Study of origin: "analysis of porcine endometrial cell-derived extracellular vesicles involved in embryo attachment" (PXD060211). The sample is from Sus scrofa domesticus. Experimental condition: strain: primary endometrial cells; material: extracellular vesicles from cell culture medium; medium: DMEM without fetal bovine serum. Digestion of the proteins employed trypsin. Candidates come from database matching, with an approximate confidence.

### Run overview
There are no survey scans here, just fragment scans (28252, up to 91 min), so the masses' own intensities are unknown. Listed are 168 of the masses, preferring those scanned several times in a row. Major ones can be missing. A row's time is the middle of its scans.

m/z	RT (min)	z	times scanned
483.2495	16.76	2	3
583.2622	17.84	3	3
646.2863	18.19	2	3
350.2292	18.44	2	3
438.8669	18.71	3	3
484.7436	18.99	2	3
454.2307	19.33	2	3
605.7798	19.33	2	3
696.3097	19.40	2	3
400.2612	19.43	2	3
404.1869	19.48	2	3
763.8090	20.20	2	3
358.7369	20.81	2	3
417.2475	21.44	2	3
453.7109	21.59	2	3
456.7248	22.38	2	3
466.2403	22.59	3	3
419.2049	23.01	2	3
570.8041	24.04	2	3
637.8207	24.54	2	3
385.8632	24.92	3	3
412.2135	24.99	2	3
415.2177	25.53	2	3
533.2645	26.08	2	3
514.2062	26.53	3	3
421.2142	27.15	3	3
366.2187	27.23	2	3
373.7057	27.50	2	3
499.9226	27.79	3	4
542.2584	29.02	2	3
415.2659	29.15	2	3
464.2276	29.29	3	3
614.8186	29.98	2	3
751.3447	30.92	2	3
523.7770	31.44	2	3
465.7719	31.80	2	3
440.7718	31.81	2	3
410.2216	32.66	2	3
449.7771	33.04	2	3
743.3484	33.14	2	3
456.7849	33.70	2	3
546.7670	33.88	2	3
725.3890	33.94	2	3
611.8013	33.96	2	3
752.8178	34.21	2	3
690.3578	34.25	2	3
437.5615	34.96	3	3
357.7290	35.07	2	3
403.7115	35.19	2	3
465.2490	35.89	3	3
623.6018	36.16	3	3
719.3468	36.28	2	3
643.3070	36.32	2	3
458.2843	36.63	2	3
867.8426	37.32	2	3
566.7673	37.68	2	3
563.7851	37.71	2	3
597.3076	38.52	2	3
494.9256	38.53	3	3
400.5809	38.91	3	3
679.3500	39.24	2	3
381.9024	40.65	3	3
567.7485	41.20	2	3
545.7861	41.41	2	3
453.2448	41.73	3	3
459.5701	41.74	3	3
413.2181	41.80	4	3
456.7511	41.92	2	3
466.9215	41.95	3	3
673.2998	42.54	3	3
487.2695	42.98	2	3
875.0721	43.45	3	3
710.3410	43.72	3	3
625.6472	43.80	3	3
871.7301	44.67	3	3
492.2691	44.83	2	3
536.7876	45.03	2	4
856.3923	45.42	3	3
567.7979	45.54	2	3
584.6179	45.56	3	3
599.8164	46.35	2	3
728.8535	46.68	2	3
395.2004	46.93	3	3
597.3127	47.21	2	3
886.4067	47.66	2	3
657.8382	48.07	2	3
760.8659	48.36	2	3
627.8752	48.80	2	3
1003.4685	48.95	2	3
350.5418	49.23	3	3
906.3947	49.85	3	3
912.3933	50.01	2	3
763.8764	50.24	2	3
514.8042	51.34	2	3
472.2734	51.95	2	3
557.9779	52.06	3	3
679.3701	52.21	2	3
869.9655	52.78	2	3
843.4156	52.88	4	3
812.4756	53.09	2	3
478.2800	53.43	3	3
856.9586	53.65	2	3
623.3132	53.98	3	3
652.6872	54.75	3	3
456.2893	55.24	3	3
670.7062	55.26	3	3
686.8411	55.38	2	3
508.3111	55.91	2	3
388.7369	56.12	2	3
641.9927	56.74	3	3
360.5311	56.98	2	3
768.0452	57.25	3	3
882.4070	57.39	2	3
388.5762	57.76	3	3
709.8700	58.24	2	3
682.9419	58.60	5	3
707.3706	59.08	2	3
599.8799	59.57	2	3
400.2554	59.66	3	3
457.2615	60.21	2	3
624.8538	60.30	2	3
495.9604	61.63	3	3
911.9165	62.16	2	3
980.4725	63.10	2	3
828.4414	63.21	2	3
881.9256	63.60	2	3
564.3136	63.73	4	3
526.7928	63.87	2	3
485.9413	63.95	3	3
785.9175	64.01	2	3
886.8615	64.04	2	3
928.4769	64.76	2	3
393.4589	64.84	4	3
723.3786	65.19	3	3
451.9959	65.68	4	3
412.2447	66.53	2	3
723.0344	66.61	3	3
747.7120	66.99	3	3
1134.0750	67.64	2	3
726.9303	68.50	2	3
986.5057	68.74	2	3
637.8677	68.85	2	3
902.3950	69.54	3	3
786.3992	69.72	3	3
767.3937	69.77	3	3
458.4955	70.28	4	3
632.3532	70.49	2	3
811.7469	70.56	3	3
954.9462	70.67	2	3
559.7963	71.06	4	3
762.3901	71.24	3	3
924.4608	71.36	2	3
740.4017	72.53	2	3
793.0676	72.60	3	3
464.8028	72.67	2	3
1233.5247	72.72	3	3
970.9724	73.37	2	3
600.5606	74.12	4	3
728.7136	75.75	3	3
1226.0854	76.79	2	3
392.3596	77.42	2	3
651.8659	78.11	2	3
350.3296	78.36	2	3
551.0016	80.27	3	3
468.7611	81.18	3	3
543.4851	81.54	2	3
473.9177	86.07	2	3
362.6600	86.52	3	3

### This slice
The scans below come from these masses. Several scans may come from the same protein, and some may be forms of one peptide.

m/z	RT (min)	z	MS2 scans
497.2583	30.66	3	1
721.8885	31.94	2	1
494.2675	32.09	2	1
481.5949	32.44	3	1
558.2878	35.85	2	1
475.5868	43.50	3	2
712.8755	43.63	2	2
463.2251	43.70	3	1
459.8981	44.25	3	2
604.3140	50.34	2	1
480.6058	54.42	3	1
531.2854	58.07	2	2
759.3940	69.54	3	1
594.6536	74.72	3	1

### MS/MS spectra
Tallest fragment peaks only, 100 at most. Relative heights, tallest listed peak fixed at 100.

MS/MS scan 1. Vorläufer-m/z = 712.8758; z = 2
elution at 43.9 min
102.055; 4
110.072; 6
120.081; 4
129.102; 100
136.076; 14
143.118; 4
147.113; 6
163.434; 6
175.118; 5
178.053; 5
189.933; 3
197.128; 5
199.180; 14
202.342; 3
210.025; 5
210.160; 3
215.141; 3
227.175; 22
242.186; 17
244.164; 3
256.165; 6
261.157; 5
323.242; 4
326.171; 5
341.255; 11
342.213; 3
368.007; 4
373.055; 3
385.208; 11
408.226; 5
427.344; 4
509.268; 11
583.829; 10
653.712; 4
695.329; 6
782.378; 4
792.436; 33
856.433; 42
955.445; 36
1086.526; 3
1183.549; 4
Possible identities:
- LKVEPYGETFNK, probability 0.99
Source protein: Apolipoprotein A-IV (APOA4, O46409)
Fragment assignments:
147.113,y1+
261.157,y2+
408.226,y3+
509.268,y4+
695.329,y6+
955.445,y8+
1183.549,y10+
242.186,b2+
341.255,b3+
129.102,y1-H2O+
323.242,b3-H2O+
326.171,internal VEP
102.055,imm E
120.081,imm F
136.076,imm Y

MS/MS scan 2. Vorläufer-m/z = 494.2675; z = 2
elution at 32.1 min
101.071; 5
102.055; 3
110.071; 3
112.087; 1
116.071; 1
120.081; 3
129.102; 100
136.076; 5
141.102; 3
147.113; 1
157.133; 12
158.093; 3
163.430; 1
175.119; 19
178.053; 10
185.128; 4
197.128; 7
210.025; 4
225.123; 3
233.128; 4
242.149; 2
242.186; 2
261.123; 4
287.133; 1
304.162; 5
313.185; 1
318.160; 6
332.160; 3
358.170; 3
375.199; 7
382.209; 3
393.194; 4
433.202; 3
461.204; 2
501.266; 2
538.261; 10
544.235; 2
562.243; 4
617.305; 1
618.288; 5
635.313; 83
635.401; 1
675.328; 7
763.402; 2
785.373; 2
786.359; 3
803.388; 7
Possible identities:
- [-17.0265]-QLKPYAER, probability 0.99
Source protein: Apolipoprotein A-IV (APOA4, O46409)
Fragment assignments:
175.119,y1+
304.162,y2+
375.199,y3+
538.261,y4+
635.313,y5+
318.160,y5++
763.402,y6+
382.209,y6++
225.123,b2+
158.093,y1-NH3+
287.133,y2-NH3+
358.170,y3-NH3+
261.123,y4-NH3++
617.305,y5-H2O+
618.288,y5-NH3+
197.128,a2+
242.186,internal LK
332.160,internal PYA
461.204,internal PYAE
101.071,imm Q
102.055,imm E
112.087,imm R-NH3
136.076,imm Y

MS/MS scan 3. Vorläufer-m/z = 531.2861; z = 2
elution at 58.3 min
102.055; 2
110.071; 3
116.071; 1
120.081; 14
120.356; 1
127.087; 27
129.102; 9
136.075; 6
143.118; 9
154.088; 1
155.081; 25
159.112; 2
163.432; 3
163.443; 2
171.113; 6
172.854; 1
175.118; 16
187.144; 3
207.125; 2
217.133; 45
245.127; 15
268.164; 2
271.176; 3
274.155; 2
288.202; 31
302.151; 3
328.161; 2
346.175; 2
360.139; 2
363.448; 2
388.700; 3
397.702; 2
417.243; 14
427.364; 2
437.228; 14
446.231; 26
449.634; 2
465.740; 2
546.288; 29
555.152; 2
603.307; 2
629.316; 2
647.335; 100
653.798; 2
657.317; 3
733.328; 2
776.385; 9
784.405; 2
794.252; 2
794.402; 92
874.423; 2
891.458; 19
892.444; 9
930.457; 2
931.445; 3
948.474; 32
Possible identities:
- LGPFTEELR, probability 0.99
Source protein: a variant or close relative of Apolipoprotein A-IV (APOA4, O46409)
Fragment assignments:
175.118,y1+
288.202,y2+
417.243,y3+
546.288,y4+
647.335,y5+
794.402,y6+
397.702,y6++
891.458,y7+
446.231,y7++
948.474,y8+
171.113,b2+
268.164,b3+
271.176,y2-NH3+
776.385,y6-H2O+
388.700,y6-H2O++
874.423,y7-NH3+
437.228,y7-H2O++
930.457,y8-H2O+
931.445,y8-NH3+
465.740,y8-H2O++
143.118,a2+
127.087,internal GP-CO
155.081,internal GP
217.133,internal PF-CO
245.127,internal PF
302.151,internal GPF
346.175,internal PFT
360.139,internal TEE
102.055,imm E
120.081,imm F

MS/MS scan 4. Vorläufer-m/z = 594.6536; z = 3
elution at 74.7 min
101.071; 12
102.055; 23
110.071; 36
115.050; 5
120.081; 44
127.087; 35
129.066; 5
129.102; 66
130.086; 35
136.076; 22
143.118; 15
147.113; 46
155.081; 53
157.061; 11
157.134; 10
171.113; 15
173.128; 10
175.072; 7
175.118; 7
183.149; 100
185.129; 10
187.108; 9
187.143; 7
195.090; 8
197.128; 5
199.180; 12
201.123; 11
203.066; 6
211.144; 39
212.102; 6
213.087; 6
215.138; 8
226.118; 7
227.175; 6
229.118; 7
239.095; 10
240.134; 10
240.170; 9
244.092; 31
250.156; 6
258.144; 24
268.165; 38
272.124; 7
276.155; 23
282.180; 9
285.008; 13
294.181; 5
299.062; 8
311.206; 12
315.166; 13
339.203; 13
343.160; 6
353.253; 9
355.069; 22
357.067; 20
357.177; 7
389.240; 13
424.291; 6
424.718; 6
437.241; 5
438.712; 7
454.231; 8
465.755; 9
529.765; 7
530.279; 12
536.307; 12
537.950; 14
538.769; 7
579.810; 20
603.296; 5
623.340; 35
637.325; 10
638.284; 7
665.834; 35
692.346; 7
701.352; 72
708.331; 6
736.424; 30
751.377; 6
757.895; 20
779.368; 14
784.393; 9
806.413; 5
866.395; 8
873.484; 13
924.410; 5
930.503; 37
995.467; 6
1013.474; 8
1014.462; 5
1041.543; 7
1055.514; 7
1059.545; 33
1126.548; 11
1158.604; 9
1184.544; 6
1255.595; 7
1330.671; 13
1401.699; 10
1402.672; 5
Possible identities:
- LGPLAGDVEGHLSFLEK, probability 0.99
Source protein: Apolipoprotein A-IV (APOA4, O46409)
Fragment assignments:
147.113,y1+
276.155,y2+
389.240,y3+
536.307,y4+
623.340,y5+
736.424,y6+
873.484,y7+
437.241,y7++
930.503,y8+
465.755,y8++
1059.545,y9+
530.279,y9++
1158.604,y10+
579.810,y10++
637.325,y11++
1330.671,y12+
665.834,y12++
1401.699,y13+
701.352,y13++
757.895,y14++
537.950,y15+++
171.113,b2+
268.165,b3+
129.102,y1-H2O+
130.086,y1-NH3+
258.144,y2-H2O+
1041.543,y9-H2O+
692.346,y13-H2O++
250.156,b3-H2O+
143.118,a2+
240.170,a3+
101.071,internal AG-CO
127.087,internal GP-CO
129.066,internal AG
155.081,internal GP
157.134,internal LA-CO
173.128,internal LS-CO
183.149,internal PL-CO
185.129,internal LA
201.123,internal LS
211.144,internal PL
229.118,internal VE
244.092,internal AGD
272.124,internal GDV
282.180,internal PLA
339.203,internal GPLA
343.160,internal AGDV
357.177,internal LAGD
454.231,internal PLAGD
102.055,imm E
110.071,imm H
120.081,imm F

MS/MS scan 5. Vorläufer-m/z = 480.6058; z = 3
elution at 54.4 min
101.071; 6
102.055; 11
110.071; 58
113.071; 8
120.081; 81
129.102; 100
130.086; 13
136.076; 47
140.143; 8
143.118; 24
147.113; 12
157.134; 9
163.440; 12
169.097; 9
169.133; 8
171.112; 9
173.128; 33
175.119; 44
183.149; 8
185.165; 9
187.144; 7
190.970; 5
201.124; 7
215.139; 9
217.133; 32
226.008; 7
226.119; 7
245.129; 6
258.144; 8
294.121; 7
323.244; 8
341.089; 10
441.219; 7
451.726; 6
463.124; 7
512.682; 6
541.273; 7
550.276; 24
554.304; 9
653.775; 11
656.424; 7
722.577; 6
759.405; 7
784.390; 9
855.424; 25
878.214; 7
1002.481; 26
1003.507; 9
Possible identities:
- KLVPFATELHER, probability 0.99
Source protein: Apolipoprotein A-IV (APOA4, O46409)
Fragment assignments:
175.119,y1+
441.219,y3+
554.304,y4+
784.390,y6+
855.424,y7+
1002.481,y8+
550.276,y9++
541.273,y9-H2O++
323.244,b3-H2O+
102.055,imm E
110.071,imm H
120.081,imm F

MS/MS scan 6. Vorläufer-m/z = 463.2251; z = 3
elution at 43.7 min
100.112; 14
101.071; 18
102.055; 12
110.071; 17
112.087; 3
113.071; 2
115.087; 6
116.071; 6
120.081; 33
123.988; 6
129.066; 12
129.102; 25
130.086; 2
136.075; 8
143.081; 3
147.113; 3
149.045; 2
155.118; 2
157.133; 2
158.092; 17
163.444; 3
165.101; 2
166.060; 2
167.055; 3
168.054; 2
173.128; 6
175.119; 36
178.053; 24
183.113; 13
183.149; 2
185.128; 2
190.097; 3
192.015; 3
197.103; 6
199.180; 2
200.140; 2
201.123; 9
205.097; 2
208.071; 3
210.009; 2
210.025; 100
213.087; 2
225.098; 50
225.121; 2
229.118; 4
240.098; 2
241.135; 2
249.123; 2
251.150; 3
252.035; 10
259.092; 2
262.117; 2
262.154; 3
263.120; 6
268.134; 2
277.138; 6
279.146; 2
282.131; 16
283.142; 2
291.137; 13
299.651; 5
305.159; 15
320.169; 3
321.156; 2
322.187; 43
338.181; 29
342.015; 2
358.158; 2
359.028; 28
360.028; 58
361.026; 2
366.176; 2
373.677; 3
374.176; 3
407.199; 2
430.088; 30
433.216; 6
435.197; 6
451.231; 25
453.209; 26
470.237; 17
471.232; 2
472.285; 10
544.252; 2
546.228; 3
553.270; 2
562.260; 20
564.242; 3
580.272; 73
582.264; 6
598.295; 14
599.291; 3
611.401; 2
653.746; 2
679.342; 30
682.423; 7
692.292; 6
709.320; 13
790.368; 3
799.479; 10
Possible identities:
- SHLDQQVEEFR, probability 0.99
Source protein: Apolipoprotein A-IV (APOA4, O46409)
Fragment assignments:
175.119,y1+
322.187,y2+
451.231,y3+
580.272,y4+
679.342,y5+
225.098,b2+
338.181,b3+
453.209,b4+
291.137,b5++
709.320,b6+
158.092,y1-NH3+
305.159,y2-NH3+
433.216,y3-H2O+
562.260,y4-H2O+
790.368,y6-NH3+
320.169,b3-H2O+
435.197,b4-H2O+
564.242,b5-NH3+
282.131,b5-H2O++
692.292,b6-NH3+
197.103,a2+
201.123,internal LD-CO
229.118,internal LD
251.150,internal HL
259.092,internal EE
358.158,internal VEE
366.176,internal HLD
101.071,imm Q
102.055,imm E
110.071,imm H
112.087,imm R-NH3
120.081,imm F

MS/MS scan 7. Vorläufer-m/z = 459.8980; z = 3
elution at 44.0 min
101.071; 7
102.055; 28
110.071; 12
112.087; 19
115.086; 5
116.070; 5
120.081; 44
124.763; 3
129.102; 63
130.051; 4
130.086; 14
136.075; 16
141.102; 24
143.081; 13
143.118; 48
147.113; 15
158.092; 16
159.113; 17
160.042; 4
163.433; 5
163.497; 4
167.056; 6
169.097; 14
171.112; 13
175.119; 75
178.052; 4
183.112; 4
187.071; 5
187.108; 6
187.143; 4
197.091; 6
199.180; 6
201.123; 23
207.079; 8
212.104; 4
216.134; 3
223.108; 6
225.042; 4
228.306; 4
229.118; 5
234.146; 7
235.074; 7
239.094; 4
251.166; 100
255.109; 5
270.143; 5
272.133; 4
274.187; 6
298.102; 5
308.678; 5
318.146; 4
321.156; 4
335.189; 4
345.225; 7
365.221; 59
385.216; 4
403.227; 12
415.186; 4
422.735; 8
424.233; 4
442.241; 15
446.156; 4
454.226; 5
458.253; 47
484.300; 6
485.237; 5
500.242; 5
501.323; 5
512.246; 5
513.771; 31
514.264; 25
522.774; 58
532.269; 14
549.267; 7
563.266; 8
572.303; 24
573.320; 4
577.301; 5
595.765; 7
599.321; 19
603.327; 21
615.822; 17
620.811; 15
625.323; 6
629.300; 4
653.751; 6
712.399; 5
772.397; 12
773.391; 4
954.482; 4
Possible identities:
- M[+15.9949]SVEADIN[+0.9840]GLRR, probability 0.99
Source protein: Keratin, type I cytoskeletal 14 (KRT14, P02533, Homo sapiens) (or a close relative), a common contaminant
Fragment assignments:
175.119,y1+
501.323,y4+
251.166,y4++
308.678,y5++
365.221,y6++
422.735,y7++
458.253,y8++
522.774,y9++
572.303,y10++
615.822,y11++
235.074,b2+
158.092,y1-NH3+
484.300,y4-NH3+
599.321,y5-NH3+
513.771,y9-H2O++
514.264,y9-NH3++
270.143,b3-CH4SO+
207.079,a2+
454.226,parent-NH3+++
143.118,internal GL-CO
159.113,internal SV-CO
169.097,internal SV-H2O
171.112,internal GL
187.071,internal AD
187.108,internal SV
201.123,internal VE-CO
229.118,internal VE
442.241,internal N[+0.9840]GLR
102.055,imm E
112.087,imm R-NH3

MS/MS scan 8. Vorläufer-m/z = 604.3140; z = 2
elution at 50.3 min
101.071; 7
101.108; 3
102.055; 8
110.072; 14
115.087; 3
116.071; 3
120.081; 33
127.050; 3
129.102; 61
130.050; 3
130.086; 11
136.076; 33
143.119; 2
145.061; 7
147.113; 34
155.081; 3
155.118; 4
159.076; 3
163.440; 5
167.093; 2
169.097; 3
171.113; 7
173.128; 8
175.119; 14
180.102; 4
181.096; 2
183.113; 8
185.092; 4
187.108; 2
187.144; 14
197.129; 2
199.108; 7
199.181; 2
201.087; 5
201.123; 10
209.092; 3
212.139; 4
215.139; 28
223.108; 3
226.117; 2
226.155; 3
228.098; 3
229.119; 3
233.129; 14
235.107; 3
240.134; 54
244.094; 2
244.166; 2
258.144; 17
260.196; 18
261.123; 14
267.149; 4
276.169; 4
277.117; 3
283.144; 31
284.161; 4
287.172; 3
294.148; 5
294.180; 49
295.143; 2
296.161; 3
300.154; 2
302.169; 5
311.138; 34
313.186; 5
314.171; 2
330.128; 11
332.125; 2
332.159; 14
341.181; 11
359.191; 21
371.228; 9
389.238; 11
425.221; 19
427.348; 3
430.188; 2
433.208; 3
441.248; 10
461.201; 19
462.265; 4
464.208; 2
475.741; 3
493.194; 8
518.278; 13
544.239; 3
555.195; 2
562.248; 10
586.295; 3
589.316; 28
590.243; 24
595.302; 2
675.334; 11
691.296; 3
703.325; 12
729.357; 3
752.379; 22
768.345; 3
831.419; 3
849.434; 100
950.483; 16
Possible identities:
- GSLTPYAEELK, probability 0.99
Source protein: Apolipoprotein A-IV (APOA4, O46409)
Fragment assignments:
147.113,y1+
260.196,y2+
389.238,y3+
518.278,y4+
589.316,y5+
752.379,y6+
849.434,y7+
425.221,y7++
950.483,y8+
475.741,y8++
145.061,b2+
258.144,b3+
359.191,b4+
129.102,y1-H2O+
130.086,y1-NH3+
371.228,y3-H2O+
831.419,y7-H2O+
127.050,b2-H2O+
240.134,b3-H2O+
341.181,b4-H2O+
595.302,parent-H2O++
171.113,internal TP-CO
173.128,internal SL-CO
181.096,internal TP-H2O
183.113,internal SL-H2O
187.144,internal LT-CO
197.129,internal LT-H2O
199.108,internal TP
201.087,internal AE
201.123,internal SL
215.139,internal LT
233.129,internal PY-CO
235.107,internal YA
261.123,internal PY
284.161,internal SLT-H2O
302.169,internal SLT
330.128,internal AEE
332.159,internal PYA
433.208,internal TPYA
461.201,internal PYAE
493.194,internal YAEE
590.243,internal PYAEE
703.325,internal PYAEEL
101.108,imm K
102.055,imm E
136.076,imm Y

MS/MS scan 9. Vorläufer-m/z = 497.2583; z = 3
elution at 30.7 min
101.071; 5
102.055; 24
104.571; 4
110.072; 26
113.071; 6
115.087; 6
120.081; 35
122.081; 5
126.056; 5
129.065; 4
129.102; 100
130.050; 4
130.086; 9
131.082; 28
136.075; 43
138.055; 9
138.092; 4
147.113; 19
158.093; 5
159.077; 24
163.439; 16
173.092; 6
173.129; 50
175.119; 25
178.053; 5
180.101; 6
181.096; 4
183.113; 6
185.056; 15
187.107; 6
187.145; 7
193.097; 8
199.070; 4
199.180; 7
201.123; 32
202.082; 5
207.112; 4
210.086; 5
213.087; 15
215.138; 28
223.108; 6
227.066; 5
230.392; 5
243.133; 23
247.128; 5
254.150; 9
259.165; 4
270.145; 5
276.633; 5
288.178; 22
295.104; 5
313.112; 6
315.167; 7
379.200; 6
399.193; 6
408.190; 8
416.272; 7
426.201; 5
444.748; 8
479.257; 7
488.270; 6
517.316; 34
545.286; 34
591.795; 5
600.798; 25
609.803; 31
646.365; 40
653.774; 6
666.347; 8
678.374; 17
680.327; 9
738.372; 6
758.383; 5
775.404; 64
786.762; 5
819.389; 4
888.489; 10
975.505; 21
Possible identities: no reliable match

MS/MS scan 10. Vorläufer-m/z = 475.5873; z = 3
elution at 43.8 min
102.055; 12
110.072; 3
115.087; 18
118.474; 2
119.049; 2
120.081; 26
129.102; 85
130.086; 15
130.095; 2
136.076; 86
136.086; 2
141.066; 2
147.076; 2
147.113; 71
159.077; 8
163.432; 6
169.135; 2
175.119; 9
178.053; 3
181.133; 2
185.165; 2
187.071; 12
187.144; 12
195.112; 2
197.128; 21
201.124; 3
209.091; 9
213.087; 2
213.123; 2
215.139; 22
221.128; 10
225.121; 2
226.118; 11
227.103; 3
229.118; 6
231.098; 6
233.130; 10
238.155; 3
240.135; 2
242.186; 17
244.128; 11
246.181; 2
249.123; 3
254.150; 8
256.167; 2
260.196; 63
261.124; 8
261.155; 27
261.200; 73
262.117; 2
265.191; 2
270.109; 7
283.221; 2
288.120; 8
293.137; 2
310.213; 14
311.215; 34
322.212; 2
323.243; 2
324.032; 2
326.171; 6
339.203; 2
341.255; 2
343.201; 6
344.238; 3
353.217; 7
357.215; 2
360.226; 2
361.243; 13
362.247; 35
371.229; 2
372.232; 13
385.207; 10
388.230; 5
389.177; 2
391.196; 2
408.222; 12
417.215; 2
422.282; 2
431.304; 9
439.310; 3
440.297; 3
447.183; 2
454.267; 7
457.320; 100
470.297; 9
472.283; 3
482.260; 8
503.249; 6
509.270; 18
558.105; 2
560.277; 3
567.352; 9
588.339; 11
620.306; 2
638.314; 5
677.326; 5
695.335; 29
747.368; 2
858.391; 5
Same neutral mass as scan 1, in a different charge state and at about the same time. Shared peaks include scan 1's b2+, b3+, y1+, y2+, y3+, y4+ and y6+.
Possible identities:
- LKVEPYGETFNK, probability 0.99
Source protein: Apolipoprotein A-IV (APOA4, O46409)
Fragment assignments:
147.113,y1+
261.155,y2+
408.222,y3+
509.270,y4+
638.314,y5+
695.335,y6+
858.391,y7+
242.186,b2+
341.255,b3+
470.297,b4+
567.352,b5+
129.102,y1-H2O+
130.086,y1-NH3+
244.128,y2-NH3+
391.196,y3-NH3+
620.306,y5-H2O+
677.326,y6-H2O+
323.243,b3-H2O+
270.109,internal GET-H2O
288.120,internal GET
326.171,internal VEP
339.203,internal KVE-H2O
357.215,internal KVE
454.267,internal KVEP
102.055,imm E
120.081,imm F
136.076,imm Y

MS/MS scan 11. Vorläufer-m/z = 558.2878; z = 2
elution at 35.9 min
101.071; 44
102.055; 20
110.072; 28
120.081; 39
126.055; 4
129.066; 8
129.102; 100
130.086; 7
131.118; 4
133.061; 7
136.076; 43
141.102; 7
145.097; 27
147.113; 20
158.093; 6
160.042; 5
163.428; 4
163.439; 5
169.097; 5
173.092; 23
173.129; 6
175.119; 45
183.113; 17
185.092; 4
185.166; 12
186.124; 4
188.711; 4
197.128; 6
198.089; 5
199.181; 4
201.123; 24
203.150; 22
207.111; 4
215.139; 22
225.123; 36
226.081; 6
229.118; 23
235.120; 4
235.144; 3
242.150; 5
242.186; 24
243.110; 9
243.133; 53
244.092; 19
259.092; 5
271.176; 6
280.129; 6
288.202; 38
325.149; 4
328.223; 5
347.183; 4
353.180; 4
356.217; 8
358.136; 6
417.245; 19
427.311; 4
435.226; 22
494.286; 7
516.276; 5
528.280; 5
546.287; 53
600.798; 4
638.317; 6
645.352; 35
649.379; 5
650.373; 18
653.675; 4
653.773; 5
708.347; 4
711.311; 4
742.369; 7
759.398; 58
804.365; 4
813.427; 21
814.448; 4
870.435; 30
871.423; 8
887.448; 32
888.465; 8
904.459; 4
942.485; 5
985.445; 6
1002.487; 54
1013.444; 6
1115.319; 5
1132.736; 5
Possible identities:
- IDQNVEELR, probability 0.99
Source protein: Apolipoprotein A-IV (APOA4, O46409)
Fragment assignments:
175.119,y1+
288.202,y2+
417.245,y3+
546.287,y4+
645.352,y5+
759.398,y6+
887.448,y7+
1002.487,y8+
229.118,b2+
158.093,y1-NH3+
271.176,y2-NH3+
528.280,y4-H2O+
742.369,y6-NH3+
870.435,y7-NH3+
435.226,y7-H2O++
985.445,y8-NH3+
201.123,a2+
358.136,internal DQN
101.071,imm Q
102.055,imm E

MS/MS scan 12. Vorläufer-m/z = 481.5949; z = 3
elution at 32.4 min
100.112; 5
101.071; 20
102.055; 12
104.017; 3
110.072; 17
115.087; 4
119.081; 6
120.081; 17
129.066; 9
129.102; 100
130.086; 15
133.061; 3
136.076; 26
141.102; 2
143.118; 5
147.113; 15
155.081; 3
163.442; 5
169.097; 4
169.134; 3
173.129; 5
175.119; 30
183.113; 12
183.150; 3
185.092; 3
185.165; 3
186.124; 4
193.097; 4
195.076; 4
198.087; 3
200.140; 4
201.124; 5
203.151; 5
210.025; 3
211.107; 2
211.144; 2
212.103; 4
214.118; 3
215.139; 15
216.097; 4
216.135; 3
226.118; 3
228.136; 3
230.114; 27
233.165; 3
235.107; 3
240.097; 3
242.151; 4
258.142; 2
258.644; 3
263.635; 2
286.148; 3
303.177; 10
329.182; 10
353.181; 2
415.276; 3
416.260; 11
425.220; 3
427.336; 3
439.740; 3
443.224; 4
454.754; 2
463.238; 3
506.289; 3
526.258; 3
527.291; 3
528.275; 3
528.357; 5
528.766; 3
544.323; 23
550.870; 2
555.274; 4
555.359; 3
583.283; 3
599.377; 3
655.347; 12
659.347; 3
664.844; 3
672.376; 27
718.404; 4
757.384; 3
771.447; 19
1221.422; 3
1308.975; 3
Possible identities:
- TQVNTQVQQLQR, probability 0.99
Source protein: Apolipoprotein A-IV (APOA4, O46409)
Fragment assignments:
175.119,y1+
303.177,y2+
416.260,y3+
544.323,y4+
672.376,y5+
771.447,y6+
230.114,b2+
329.182,b3+
443.224,b4+
286.148,y2-NH3+
527.291,y4-NH3+
655.347,y5-NH3+
212.103,b2-H2O+
526.258,b5-H2O+
101.071,imm Q

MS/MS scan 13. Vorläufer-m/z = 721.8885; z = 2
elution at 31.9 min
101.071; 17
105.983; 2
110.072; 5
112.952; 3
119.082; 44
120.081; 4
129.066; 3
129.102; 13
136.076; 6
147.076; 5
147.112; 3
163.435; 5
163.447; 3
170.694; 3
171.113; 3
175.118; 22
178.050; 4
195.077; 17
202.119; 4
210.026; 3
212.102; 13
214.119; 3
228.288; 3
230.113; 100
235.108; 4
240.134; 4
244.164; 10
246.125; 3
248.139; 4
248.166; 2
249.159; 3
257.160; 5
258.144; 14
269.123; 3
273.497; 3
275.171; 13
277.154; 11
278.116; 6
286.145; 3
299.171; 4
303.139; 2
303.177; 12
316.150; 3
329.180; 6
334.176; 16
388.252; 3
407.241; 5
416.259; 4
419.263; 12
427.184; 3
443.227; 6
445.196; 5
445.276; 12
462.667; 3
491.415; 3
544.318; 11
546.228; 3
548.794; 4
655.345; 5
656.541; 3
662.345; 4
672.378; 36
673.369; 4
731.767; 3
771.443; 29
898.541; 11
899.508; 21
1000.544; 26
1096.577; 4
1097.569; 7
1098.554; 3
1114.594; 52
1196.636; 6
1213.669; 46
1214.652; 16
Same neutral mass as scan 12, at another charge. The peaks in common include that scan's b3+, b4+, y1+, y2+, y3+, y4+, y5+ and y6+.
Possible identities:
- TQVNTQVQQLQR, probability 0.99
Source protein: Apolipoprotein A-IV (APOA4, O46409)
Fragment assignments:
175.118,y1+
303.177,y2+
416.259,y3+
544.318,y4+
672.378,y5+
771.443,y6+
899.508,y7+
1000.544,y8+
1114.594,y9+
1213.669,y10+
230.113,b2+
329.180,b3+
443.227,b4+
655.345,y5-NH3+
1096.577,y9-H2O+
1097.569,y9-NH3+
548.794,y9-H2O++
1196.636,y10-NH3+
212.102,b2-H2O+
202.119,a2+
214.119,internal VN
101.071,imm Q

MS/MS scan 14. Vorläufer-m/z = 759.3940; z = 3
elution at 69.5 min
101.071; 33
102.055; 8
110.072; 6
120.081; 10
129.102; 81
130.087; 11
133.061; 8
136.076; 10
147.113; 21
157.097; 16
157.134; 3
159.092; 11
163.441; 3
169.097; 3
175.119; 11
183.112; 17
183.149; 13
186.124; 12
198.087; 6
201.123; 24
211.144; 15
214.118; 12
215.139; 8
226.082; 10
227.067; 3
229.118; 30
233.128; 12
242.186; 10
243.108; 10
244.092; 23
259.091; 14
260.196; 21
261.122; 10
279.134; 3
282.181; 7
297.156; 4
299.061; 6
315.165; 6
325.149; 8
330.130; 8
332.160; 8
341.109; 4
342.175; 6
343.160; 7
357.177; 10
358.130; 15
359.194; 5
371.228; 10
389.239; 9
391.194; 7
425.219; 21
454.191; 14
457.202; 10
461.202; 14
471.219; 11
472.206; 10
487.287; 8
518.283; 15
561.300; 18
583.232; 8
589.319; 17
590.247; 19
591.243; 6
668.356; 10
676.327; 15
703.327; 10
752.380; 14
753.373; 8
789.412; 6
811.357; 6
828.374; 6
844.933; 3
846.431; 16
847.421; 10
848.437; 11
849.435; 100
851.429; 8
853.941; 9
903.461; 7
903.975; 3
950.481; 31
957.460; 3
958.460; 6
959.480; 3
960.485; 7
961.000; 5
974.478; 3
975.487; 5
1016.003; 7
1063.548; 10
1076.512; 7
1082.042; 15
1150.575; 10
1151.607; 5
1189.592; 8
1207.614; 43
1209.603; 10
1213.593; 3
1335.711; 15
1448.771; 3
Relative to scan 8, the neutral mass is about 1068.55 Da heavier. The peaks in common include scan 8's y2+, y3+, y4+, y5+, y6+, y7+, y7++ and y8+. Shifted by that mass: scan 8's b2+ to 1213.593 (b11+ here).
Possible identities:
- IDQNVEELKGSLTPYAEELK, probability 0.99
Source protein: Apolipoprotein A-IV (APOA4, O46409)
Fragment assignments:
147.113,y1+
260.196,y2+
389.239,y3+
518.283,y4+
589.319,y5+
752.380,y6+
849.435,y7+
425.219,y7++
950.481,y8+
1207.614,y11+
1335.711,y12+
668.356,y12++
789.412,y14++
853.941,y15++
1082.042,y19++
229.118,b2+
357.177,b3+
471.219,b4+
828.374,b7+
1213.593,b11+
129.102,y1-H2O+
130.087,y1-NH3+
242.186,y2-H2O+
371.228,y3-H2O+
1189.592,y11-H2O+
844.933,y15-H2O++
1016.003,y18-NH3++
454.191,b4-NH3+
201.123,a2+
186.124,internal KG
214.118,internal NV
215.139,internal LT
233.128,internal PY-CO
243.108,internal QN
244.092,internal DQ
259.091,internal EE
261.122,internal PY
325.149,internal NVE-H2O
330.130,internal AEE
332.160,internal PYA
342.175,internal QNV
343.160,internal NVE
359.194,internal GSLT
457.202,internal DQNV
461.202,internal PYAE
472.206,internal NVEE
590.247,internal PYAEE
703.327,internal PYAEEL
101.071,imm Q
102.055,imm E
136.076,imm Y

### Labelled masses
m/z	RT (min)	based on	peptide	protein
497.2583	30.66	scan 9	unlabelled	-
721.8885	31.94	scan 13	TQVNTQVQQLQR	APOA4
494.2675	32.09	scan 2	[-17.0265]-QLKPYAER	APOA4
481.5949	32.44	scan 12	TQVNTQVQQLQR	APOA4
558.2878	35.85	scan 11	IDQNVEELR	APOA4
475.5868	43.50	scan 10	LKVEPYGETFNK	APOA4
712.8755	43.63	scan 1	LKVEPYGETFNK	APOA4
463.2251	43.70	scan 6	SHLDQQVEEFR	APOA4
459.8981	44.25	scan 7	M[+15.9949]SVEADIN[+0.9840]GLRR	KRT14 of Homo sapiens (or a close relative), a contaminant
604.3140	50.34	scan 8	GSLTPYAEELK	APOA4
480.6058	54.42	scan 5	KLVPFATELHER	APOA4
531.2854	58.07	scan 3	LGPFTEELR	a variant or close relative of APOA4
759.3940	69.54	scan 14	IDQNVEELKGSLTPYAEELK	APOA4
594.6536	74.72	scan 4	LGPLAGDVEGHLSFLEK	APOA4

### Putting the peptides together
- Scans 1, 2, 3, 4, 5, 6, 8, 10, 11, 12, 13 and 14: 10 peptides of Apolipoprotein A-IV (APOA4, O46409) or of its close relatives.